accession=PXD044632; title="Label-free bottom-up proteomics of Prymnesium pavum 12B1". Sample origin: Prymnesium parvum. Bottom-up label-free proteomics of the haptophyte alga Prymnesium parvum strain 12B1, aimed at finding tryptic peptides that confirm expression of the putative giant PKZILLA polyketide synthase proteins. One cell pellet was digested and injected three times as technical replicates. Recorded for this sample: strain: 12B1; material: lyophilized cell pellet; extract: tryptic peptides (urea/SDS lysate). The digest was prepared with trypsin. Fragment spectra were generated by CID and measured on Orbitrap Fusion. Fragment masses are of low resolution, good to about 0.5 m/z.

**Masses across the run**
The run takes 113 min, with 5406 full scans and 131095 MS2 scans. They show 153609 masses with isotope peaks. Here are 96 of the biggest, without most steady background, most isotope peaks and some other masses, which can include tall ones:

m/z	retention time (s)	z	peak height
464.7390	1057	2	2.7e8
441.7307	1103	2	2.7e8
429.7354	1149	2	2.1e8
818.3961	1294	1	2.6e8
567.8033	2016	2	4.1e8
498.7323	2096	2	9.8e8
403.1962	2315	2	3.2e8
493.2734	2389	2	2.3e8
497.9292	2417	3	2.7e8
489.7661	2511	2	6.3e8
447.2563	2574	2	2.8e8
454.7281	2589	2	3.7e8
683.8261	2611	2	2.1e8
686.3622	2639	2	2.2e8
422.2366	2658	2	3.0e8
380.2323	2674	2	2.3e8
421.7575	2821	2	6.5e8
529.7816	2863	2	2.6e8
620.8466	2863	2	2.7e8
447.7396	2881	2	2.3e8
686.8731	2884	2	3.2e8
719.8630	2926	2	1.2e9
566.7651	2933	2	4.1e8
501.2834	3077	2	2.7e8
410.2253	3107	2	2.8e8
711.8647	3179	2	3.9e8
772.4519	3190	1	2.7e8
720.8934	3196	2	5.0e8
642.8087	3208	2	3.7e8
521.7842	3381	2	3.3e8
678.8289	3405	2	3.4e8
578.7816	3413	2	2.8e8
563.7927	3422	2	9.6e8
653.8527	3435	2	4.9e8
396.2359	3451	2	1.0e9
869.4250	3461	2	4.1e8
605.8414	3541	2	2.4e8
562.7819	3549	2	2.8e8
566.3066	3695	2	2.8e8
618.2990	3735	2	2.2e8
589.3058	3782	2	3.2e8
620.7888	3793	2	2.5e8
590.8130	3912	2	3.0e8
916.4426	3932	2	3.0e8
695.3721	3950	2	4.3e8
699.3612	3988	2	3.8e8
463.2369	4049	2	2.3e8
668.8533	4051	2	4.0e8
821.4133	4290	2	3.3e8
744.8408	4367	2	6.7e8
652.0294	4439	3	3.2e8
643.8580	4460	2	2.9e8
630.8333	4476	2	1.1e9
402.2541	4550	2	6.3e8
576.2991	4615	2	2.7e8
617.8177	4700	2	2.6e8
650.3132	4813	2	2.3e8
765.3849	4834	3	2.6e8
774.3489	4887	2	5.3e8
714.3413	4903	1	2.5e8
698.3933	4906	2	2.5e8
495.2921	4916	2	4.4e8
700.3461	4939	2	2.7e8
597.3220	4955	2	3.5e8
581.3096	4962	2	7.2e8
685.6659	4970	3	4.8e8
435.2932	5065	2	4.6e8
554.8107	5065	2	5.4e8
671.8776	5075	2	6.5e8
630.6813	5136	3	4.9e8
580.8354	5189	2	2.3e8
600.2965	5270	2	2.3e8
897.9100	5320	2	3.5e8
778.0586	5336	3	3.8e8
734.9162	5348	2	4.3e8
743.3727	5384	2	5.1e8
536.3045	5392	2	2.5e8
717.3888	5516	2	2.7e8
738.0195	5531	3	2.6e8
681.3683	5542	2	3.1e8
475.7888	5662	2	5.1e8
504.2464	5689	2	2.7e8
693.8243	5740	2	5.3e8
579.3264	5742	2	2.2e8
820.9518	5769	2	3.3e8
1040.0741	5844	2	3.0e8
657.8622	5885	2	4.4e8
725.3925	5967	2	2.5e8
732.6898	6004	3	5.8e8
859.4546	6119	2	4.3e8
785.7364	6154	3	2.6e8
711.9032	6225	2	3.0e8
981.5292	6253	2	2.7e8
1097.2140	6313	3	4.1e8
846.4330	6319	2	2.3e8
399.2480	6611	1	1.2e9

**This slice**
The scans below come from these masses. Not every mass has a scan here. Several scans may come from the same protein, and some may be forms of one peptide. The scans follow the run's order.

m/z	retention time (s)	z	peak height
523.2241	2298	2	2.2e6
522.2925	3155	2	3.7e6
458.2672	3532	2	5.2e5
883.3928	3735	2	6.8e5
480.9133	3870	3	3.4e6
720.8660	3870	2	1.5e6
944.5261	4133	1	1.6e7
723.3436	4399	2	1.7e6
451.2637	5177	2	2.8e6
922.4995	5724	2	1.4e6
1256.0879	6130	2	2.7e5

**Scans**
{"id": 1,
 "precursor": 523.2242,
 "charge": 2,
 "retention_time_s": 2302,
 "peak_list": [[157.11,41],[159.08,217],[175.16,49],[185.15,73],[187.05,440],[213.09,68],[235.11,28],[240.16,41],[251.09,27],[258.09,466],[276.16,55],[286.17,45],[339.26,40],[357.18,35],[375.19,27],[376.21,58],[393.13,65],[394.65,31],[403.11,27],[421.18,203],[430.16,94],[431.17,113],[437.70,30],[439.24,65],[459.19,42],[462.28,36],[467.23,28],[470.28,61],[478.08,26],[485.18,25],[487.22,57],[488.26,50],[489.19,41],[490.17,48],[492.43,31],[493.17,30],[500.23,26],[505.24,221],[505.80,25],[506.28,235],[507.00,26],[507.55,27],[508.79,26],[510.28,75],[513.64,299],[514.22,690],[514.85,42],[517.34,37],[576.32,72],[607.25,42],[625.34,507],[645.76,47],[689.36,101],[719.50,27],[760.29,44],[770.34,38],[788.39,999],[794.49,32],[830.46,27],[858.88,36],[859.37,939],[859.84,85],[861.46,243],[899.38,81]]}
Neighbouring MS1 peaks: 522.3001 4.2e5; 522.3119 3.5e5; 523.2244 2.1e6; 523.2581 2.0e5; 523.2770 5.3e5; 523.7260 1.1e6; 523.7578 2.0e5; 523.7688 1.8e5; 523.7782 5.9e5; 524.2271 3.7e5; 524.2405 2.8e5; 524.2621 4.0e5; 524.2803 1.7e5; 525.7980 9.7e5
Fragment assignments:
- 276.16: y(2) +EK
- 439.24: y(3) +Y
- 510.28: y(4) +A
- 625.34: y(5) +D
- 788.39: y(6) +Y
- 859.37: y(7) +A
- 430.16: y(7)(2+)
- 187.05: b(2) +DA
- 258.09: b(3) +A
- 421.18: b(4) +Y
- 899.38: b(8)
- 240.16: b(3)-H2O
- 403.11: b(4)-H2O
- 159.08: a(2)
- 514.22: precursor-H2O(2+)
ID: DAAYDAYEK
How sure: confident, 99%
Protein: Glycolipid transfer protein domain-containing protein (AB1Y20_009221, A0AB34K0U5)

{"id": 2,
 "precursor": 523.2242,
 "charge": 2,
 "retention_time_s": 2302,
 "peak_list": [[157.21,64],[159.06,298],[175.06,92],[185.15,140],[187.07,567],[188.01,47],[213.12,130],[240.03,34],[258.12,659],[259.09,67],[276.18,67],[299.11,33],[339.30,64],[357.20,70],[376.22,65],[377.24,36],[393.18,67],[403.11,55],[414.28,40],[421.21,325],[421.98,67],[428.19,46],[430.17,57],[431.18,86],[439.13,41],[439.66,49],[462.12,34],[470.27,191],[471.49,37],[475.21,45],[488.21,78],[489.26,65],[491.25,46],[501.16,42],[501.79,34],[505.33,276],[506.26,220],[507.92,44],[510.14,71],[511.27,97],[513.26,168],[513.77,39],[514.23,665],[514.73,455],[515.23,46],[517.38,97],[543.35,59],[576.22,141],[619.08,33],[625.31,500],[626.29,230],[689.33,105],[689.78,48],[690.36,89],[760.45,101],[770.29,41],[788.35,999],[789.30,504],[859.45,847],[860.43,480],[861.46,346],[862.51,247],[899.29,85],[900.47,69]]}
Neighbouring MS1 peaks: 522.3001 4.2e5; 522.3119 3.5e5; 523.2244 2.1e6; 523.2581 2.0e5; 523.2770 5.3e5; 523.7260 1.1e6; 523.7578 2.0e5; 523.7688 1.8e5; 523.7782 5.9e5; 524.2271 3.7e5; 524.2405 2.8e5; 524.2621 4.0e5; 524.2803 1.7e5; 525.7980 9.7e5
The same precursor as scan 1 and at about the same time. Recurring here: scan 1's b(4), b(8), y(2), y(3), y(5), y(6), y(7) and y(7)(2+).
Fragment assignments:
- 276.18: y(2) +EK
- 439.13: y(3) +Y
- 625.31: y(5) +DA
- 788.35: y(6) +Y
- 859.45: y(7) +A
- 430.17: y(7)(2+)
- 187.07: b(2) +DA
- 258.12: b(3) +A
- 421.21: b(4) +Y
- 770.29: b(7) +DAY
- 899.29: b(8) +E
- 240.03: b(3)-H2O
- 403.11: b(4)-H2O
- 159.06: a(2)
- 393.18: a(4)
- 514.23: precursor-H2O(2+)
- 626.29: y(5)+i
- 789.30: y(6)+i
- 860.43: y(7)+i
ID: DAAYDAYEK
How sure: confident, 99%
Protein: Glycolipid transfer protein domain-containing protein (AB1Y20_009221, A0AB34K0U5)

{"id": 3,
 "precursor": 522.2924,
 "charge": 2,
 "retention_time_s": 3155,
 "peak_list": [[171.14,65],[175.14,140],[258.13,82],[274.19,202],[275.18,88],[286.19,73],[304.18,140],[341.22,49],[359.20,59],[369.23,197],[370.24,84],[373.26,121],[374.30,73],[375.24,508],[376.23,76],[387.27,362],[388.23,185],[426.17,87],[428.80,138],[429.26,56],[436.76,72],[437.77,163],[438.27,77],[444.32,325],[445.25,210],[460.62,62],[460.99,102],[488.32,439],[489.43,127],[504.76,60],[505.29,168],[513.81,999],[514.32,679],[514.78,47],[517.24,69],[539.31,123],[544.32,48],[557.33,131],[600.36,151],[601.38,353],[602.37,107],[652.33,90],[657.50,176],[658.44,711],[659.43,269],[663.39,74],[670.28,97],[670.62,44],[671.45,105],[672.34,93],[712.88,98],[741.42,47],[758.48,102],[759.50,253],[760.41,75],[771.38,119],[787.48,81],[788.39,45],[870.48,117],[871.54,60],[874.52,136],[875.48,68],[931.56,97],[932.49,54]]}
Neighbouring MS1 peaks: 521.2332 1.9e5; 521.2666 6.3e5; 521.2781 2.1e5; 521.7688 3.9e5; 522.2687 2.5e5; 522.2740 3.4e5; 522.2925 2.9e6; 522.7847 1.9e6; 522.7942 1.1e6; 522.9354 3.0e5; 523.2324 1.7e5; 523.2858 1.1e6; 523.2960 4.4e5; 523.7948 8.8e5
Fragment assignments:
- 175.14: y(1) +R
- 274.19: y(2) +V
- 373.26: y(3) +V
- 444.32: y(4) +A
- 657.50: y(7) +GGV
- 758.48: y(8) +T
- 286.19: b(3) +GDI
- 387.27: b(4) +T
- 671.45: b(8)
- 741.42: y(8)-NH3
- 369.23: b(4)-H2O
- 426.17: b(5)-H2O
- 258.13: a(3)
- 359.20: a(4)
- 600.36: b(7) or y(6)
ID: GDITGGVAVVR
How sure: confident, 99%
Protein: Glycolipid transfer protein domain-containing protein (AB1Y20_009221, A0AB34K0U5)

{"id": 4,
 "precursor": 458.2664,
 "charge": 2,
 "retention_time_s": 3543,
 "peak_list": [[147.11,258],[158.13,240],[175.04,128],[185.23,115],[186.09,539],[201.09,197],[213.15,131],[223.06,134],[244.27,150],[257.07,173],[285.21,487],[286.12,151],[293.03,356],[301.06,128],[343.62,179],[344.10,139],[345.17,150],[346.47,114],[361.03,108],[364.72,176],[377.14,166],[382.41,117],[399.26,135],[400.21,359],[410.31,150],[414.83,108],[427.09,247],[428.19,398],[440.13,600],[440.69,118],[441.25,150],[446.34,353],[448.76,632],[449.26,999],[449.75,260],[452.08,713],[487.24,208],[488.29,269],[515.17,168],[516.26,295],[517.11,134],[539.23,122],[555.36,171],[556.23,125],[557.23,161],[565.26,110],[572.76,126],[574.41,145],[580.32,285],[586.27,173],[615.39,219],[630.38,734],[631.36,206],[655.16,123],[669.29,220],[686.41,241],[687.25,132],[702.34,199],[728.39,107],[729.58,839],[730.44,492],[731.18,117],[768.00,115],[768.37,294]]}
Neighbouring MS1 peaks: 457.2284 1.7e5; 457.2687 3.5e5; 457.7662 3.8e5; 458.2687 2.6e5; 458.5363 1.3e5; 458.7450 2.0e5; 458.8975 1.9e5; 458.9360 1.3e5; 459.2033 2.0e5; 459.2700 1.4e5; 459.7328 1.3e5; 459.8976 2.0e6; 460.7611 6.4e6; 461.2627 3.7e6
Fragment assignments: nothing assigned
ID: unassigned

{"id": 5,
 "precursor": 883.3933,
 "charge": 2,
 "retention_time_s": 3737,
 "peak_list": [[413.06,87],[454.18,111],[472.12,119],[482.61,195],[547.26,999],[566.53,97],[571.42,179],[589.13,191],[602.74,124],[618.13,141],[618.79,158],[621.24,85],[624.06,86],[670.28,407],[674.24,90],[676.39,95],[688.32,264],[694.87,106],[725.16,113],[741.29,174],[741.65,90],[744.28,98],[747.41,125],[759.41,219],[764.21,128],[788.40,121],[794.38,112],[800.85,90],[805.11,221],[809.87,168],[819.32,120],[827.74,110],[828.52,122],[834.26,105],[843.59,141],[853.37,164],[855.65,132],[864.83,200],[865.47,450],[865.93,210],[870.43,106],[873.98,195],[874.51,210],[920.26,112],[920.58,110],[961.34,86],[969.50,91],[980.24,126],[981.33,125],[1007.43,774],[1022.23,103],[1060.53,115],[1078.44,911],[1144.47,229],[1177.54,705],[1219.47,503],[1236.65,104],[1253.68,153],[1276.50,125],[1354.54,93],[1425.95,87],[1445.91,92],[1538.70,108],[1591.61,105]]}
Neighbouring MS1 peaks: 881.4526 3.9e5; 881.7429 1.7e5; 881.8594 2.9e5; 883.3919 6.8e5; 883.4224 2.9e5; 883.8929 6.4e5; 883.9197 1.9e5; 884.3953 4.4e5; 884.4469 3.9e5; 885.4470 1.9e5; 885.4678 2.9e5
Fragment assignments:
- 547.26: y(4)
- 676.39: y(5) +E
- 920.26: y(7) +DE
- 1007.43: y(8) +S
- 1078.44: y(9) +A
- 1177.54: y(10) +V
- 1276.50: y(11) +V
- 589.13: b(6)
- 688.32: b(7) +V
- 759.41: b(8) +A
- 961.34: b(10) +SD
- 1219.47: b(12) +EE
- 1591.61: b(15) +PFQ
- 472.12: b(5)-H2O
- 670.28: b(7)-H2O
- 741.29: b(8)-H2O
- 874.51: precursor-H2O(2+)
ID: EGSSEVVASDEEPFQR
How sure: confident, 99%
Protein: acetyl-CoA C-acetyltransferase (AB1Y20_003737, A0AB34J7T2)

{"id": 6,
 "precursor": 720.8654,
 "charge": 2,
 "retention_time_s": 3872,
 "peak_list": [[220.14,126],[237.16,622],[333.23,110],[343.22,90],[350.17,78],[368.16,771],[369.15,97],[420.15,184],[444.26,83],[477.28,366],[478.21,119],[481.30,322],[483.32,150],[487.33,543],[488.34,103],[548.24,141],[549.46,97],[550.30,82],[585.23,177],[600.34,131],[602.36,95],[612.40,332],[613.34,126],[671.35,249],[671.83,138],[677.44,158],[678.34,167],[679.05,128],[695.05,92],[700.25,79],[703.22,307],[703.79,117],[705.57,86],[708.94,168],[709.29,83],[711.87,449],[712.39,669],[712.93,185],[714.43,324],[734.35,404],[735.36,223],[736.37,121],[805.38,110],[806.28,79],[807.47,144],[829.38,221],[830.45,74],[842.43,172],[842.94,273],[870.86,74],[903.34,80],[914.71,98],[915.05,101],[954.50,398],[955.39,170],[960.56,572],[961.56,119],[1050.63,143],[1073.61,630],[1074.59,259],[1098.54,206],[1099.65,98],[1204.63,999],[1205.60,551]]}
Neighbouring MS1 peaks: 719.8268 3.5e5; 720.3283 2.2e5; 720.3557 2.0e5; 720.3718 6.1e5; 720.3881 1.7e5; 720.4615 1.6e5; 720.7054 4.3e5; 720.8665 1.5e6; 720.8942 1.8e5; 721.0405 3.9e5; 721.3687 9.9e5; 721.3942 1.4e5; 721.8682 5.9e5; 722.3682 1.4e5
Fragment assignments:
- 487.33: y(5)
- 600.34: y(6) +L
- 714.43: y(7) +N
- 829.38: y(8) +D
- 960.56: y(9) +M
- 1073.61: y(10) +I
- 1204.63: y(11) +M
- 671.35: y(12)(2+) +H
- 237.16: b(2) +VH
- 368.16: b(3) +M
- 481.30: b(4) +I
- 612.40: b(5) +M
- 954.50: b(8) +DNL
- 350.17: b(3)-H2O
- 709.29: b(6)-H2O
- 711.87: precursor-H2O(2+)
- 369.15: b(3)+i
- 488.34: y(5)+i
- 613.34: b(5)+i
- 830.45: y(8)+i
- 955.39: b(8)+i
- 961.56: y(9)+i
- 1074.59: y(10)+i
- 1205.60: y(11)+i
ID: VHMIMDNLPAATK
How sure: confident, 99%
Protein: Transmembrane 9 superfamily member (AB1Y20_015891, A0AB34K1I3)

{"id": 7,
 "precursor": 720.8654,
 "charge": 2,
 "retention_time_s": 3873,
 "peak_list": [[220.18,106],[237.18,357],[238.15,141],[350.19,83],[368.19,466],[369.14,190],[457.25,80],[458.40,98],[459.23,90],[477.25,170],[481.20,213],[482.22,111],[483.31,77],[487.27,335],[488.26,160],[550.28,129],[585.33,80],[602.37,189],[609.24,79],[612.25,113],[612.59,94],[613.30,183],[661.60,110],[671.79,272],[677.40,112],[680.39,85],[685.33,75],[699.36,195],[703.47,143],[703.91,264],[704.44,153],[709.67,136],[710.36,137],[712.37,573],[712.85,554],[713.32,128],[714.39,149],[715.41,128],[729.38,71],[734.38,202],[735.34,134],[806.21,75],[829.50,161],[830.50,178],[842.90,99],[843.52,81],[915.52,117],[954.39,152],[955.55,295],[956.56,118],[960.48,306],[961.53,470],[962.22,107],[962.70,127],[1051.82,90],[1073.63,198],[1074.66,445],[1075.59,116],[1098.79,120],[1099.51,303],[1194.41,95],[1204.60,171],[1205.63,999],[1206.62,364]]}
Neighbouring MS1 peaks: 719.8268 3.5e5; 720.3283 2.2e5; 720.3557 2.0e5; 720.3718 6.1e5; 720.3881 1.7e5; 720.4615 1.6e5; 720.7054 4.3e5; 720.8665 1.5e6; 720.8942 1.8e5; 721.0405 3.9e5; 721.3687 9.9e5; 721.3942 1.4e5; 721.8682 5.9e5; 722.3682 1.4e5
The same precursor as scan 6 and at about the same time. Shared peaks include that scan's b(5), b(8), y(5), y(7), y(8), y(9), y(10) and y(11).
Fragment assignments:
- 487.27: y(5)
- 714.39: y(7) +NL
- 829.50: y(8) +D
- 960.48: y(9) +M
- 1073.63: y(10) +I
- 1204.60: y(11) +M
- 237.18: b(2) +VH
- 368.19: b(3) +M
- 481.20: b(4) +I
- 612.25: b(5) +M
- 954.39: b(8) +DNL
- 350.19: b(3)-H2O
- 699.36: a(6)
- 712.85: precursor-NH3(2+)
ID: VHMIMDNLPAATK
How sure: confident, 99%
Protein: Transmembrane 9 superfamily member (AB1Y20_015891, A0AB34K1I3)

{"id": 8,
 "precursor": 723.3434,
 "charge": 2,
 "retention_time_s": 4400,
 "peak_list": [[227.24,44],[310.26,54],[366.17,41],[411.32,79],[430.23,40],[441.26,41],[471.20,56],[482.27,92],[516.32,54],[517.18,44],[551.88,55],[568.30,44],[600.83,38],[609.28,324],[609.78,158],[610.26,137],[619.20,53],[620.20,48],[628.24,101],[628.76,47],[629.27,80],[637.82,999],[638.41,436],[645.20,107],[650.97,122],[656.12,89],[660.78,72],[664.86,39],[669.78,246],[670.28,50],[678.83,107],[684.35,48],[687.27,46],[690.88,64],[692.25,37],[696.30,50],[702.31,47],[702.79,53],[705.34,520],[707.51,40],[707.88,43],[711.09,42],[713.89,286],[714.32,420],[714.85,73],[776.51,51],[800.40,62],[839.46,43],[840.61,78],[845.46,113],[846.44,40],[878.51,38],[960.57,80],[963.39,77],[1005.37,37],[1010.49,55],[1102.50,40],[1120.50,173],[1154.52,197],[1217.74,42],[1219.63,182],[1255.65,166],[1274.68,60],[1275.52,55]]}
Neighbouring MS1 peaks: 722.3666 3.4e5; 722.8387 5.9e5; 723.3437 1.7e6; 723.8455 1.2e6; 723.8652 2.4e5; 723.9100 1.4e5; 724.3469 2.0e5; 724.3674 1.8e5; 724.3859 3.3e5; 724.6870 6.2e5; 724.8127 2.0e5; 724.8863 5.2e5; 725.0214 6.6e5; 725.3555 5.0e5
Fragment assignments:
- 568.30: y(5)
- 705.34: y(6) +H
- 776.51: y(7) +A
- 1005.37: y(9) +ND
- 1120.50: y(10) +D
- 1219.63: y(11) +V
- 227.24: b(2) +LL
- 441.26: b(4) +VD
- 878.51: b(8)
- 1154.52: b(10) +FE
- 1255.65: b(11) +T
- 678.83: b(12)(2+) +T
- 687.27: y(6)-H2O
- 1102.50: y(10)-H2O
- 714.32: precursor-H2O(2+)
ID: LLVDNDAHFETTA
How sure: confident, 99%
Protein: Glycolipid transfer protein domain-containing protein (AB1Y20_009221, A0AB34K0U5)

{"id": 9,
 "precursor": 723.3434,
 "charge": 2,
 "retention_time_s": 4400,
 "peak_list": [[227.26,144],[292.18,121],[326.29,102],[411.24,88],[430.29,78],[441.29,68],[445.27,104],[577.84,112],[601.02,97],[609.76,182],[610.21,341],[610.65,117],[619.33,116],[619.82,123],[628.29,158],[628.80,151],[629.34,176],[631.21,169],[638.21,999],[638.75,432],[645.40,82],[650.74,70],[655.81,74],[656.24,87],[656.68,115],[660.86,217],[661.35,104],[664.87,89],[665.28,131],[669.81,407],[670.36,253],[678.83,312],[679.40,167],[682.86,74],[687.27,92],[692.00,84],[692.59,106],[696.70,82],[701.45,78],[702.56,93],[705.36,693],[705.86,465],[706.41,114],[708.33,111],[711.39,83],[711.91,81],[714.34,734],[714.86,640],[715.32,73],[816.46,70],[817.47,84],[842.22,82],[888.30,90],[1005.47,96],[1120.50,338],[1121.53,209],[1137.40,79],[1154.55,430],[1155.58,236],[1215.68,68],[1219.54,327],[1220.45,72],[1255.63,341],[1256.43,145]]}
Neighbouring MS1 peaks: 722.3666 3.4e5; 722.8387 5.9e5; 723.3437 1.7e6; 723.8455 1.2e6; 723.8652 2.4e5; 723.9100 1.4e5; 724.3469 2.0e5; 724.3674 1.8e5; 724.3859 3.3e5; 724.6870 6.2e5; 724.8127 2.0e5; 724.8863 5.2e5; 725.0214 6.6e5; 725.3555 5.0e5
Same precursor as scan 8 and at about the same time. Shared peaks include that scan's b(4), b(10), b(11), b(12)(2+), y(6), y(9), y(10) and y(11).
Fragment assignments:
- 292.18: y(3) +TTA
- 705.36: y(6) +HFE
- 1005.47: y(9) +NDA
- 1120.50: y(10) +D
- 1219.54: y(11) +V
- 610.21: y(11)(2+)
- 227.26: b(2) +LL
- 326.29: b(3) +V
- 441.29: b(4) +D
- 670.36: b(6) +ND
- 1154.55: b(10)
- 577.84: b(10)(2+)
- 1255.63: b(11) +T
- 628.29: b(11)(2+)
- 678.83: b(12)(2+) +T
- 714.34: precursor-H2O(2+)
- 1121.53: y(10)+i
- 1155.58: b(10)+i
- 1220.45: y(11)+i
- 1256.43: b(11)+i
ID: LLVDNDAHFETTA
How sure: confident, 99%
Protein: Glycolipid transfer protein domain-containing protein (AB1Y20_009221, A0AB34K0U5)

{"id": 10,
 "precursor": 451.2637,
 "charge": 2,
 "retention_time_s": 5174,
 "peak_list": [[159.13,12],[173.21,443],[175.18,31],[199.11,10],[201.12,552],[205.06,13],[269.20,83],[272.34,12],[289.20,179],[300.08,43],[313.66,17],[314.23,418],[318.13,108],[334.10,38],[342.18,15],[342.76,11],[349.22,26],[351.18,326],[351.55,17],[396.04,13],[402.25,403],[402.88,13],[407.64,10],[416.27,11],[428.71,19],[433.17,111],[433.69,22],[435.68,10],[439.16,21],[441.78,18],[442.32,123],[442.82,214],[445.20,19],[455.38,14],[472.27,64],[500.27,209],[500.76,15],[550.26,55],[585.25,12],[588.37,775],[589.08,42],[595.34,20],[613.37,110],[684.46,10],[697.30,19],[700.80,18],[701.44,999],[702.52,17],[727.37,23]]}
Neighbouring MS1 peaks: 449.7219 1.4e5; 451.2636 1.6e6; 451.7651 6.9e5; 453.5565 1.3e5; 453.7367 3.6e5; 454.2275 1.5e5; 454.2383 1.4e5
Fragment assignments:
- 175.18: y(1) +R
- 289.20: y(2) +N
- 402.25: y(3) +L
- 588.37: y(4) +W
- 701.44: y(5) +L
- 351.18: y(5)(2+)
- 201.12: b(2) +SL
- 314.23: b(3) +L
- 500.27: b(4) +W
- 613.37: b(5) +L
- 727.37: b(6) +N
- 173.21: a(2)
- 472.27: a(4)
- 442.32: precursor-H2O(2+)
- 702.52: y(5)+i
ID: SLLWLNR
How sure: probable, 95%
Protein: Glycolipid transfer protein domain-containing protein (AB1Y20_009221, A0AB34K0U5)

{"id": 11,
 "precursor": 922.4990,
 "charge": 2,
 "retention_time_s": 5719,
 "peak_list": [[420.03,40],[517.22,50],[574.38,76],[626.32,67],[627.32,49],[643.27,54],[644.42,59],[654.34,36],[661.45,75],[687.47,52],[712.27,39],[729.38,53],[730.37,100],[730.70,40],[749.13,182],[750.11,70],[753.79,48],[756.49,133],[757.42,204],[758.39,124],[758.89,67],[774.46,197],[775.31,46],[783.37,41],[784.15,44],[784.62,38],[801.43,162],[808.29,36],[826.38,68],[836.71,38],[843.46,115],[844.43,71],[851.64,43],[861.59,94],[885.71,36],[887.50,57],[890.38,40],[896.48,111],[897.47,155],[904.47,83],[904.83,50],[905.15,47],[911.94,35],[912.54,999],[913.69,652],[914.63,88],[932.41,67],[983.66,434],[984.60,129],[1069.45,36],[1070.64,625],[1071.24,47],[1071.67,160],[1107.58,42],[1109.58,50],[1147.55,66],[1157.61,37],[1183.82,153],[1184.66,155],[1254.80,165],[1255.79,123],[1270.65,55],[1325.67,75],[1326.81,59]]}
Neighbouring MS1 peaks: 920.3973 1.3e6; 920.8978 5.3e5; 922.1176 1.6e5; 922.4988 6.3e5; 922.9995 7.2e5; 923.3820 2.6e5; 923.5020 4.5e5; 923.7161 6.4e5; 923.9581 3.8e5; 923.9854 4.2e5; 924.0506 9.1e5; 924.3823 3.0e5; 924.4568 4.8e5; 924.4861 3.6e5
Fragment assignments:
- 517.22: y(5)
- 574.38: y(6) +G
- 687.47: y(7) +L
- 912.54: y(9) +PQ
- 983.66: y(10) +A
- 1070.64: y(11) +S
- 1183.82: y(12) +L
- 1254.80: y(13) +A
- 661.45: b(7)
- 774.46: b(8) +L
- 861.59: b(9) +S
- 932.41: b(10) +A
- 1157.61: b(12) +PQ
- 1270.65: b(13) +L
- 643.27: b(7)-H2O
- 644.42: b(7)-NH3
- 756.49: b(8)-H2O
- 757.42: b(8)-NH3
- 843.46: b(9)-H2O
- 758.39: b(8)-NH3+i
- 775.31: b(8)+i
- 984.60: y(10)+i
- 1255.79: y(13)+i
ID: FNGSLAALSAPQLGSAAIR
How sure: confident, 99%
Protein: acetyl-CoA C-acetyltransferase (AB1Y20_003737, A0AB34J7T2)

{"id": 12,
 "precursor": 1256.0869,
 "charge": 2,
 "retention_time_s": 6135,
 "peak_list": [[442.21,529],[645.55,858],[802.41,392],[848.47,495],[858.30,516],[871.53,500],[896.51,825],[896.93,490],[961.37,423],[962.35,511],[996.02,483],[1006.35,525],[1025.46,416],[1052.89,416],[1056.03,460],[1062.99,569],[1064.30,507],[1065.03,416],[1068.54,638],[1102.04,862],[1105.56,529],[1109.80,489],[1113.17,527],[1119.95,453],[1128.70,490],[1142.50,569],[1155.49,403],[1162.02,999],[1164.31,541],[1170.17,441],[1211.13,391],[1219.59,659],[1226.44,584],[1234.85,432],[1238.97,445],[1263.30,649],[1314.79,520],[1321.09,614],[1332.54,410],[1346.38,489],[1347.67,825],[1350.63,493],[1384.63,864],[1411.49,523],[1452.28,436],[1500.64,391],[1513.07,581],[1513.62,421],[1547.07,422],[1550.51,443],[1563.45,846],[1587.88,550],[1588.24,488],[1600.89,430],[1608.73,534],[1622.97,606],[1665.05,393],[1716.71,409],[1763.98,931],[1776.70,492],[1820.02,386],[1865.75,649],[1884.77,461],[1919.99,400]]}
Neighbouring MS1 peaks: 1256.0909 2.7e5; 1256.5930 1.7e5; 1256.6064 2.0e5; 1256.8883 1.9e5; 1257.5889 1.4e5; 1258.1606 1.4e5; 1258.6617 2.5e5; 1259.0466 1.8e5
Fragment assignments:
- 848.47: y(7)
- 961.37: y(8) +L
- 1219.59: y(10) +EE
- 1347.67: y(11) +K
- 1919.99: y(16)
- 1164.31: b(10)
- 1550.51: b(13) +KEE
- 1776.70: b(15) +LL
ID: DLAEYNSIEEKEELLEESGWK
How sure: probable, 90%
Protein: Transmembrane 9 superfamily member (AB1Y20_015891, A0AB34K1I3)

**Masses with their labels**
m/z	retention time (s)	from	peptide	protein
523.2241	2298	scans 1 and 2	DAAYDAYEK	Glycolipid transfer protein domain-containing protein (A0AB34K0U5)
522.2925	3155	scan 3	GDITGGVAVVR	Glycolipid transfer protein domain-containing protein (A0AB34K0U5)
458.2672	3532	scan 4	unknown	-
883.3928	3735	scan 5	EGSSEVVASDEEPFQR	acetyl-CoA C-acetyltransferase (A0AB34J7T2)
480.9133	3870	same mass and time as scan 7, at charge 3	VHMIMDNLPAATK	Transmembrane 9 superfamily member (A0AB34K1I3)
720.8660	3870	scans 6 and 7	VHMIMDNLPAATK	Transmembrane 9 superfamily member (A0AB34K1I3)
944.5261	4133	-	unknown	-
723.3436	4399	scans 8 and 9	LLVDNDAHFETTA	Glycolipid transfer protein domain-containing protein (A0AB34K0U5)
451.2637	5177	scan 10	SLLWLNR	Glycolipid transfer protein domain-containing protein (A0AB34K0U5)
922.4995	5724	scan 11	FNGSLAALSAPQLGSAAIR	acetyl-CoA C-acetyltransferase (A0AB34J7T2)
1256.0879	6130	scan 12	DLAEYNSIEEKEELLEESGWK	Transmembrane 9 superfamily member (A0AB34K1I3)

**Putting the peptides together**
- Scans 1, 2, 3, 8, 9 and 10: 4 peptides of Glycolipid transfer protein domain-containing protein (AB1Y20_009221, A0AB34K0U5). These scans cover residues 55-65, 105-111, 131-139 and 198-210 of its 210 residues.
- Scans 5 and 11: 2 peptides of acetyl-CoA C-acetyltransferase (AB1Y20_003737, A0AB34J7T2). These scans cover residues 16-34 and 208-223 of its 392 residues.
- Scans 6, 7 and 12: 2 peptides of Transmembrane 9 superfamily member (AB1Y20_015891, A0AB34K1I3). These scans cover residues 126-138 and 302-322 of its 636 residues.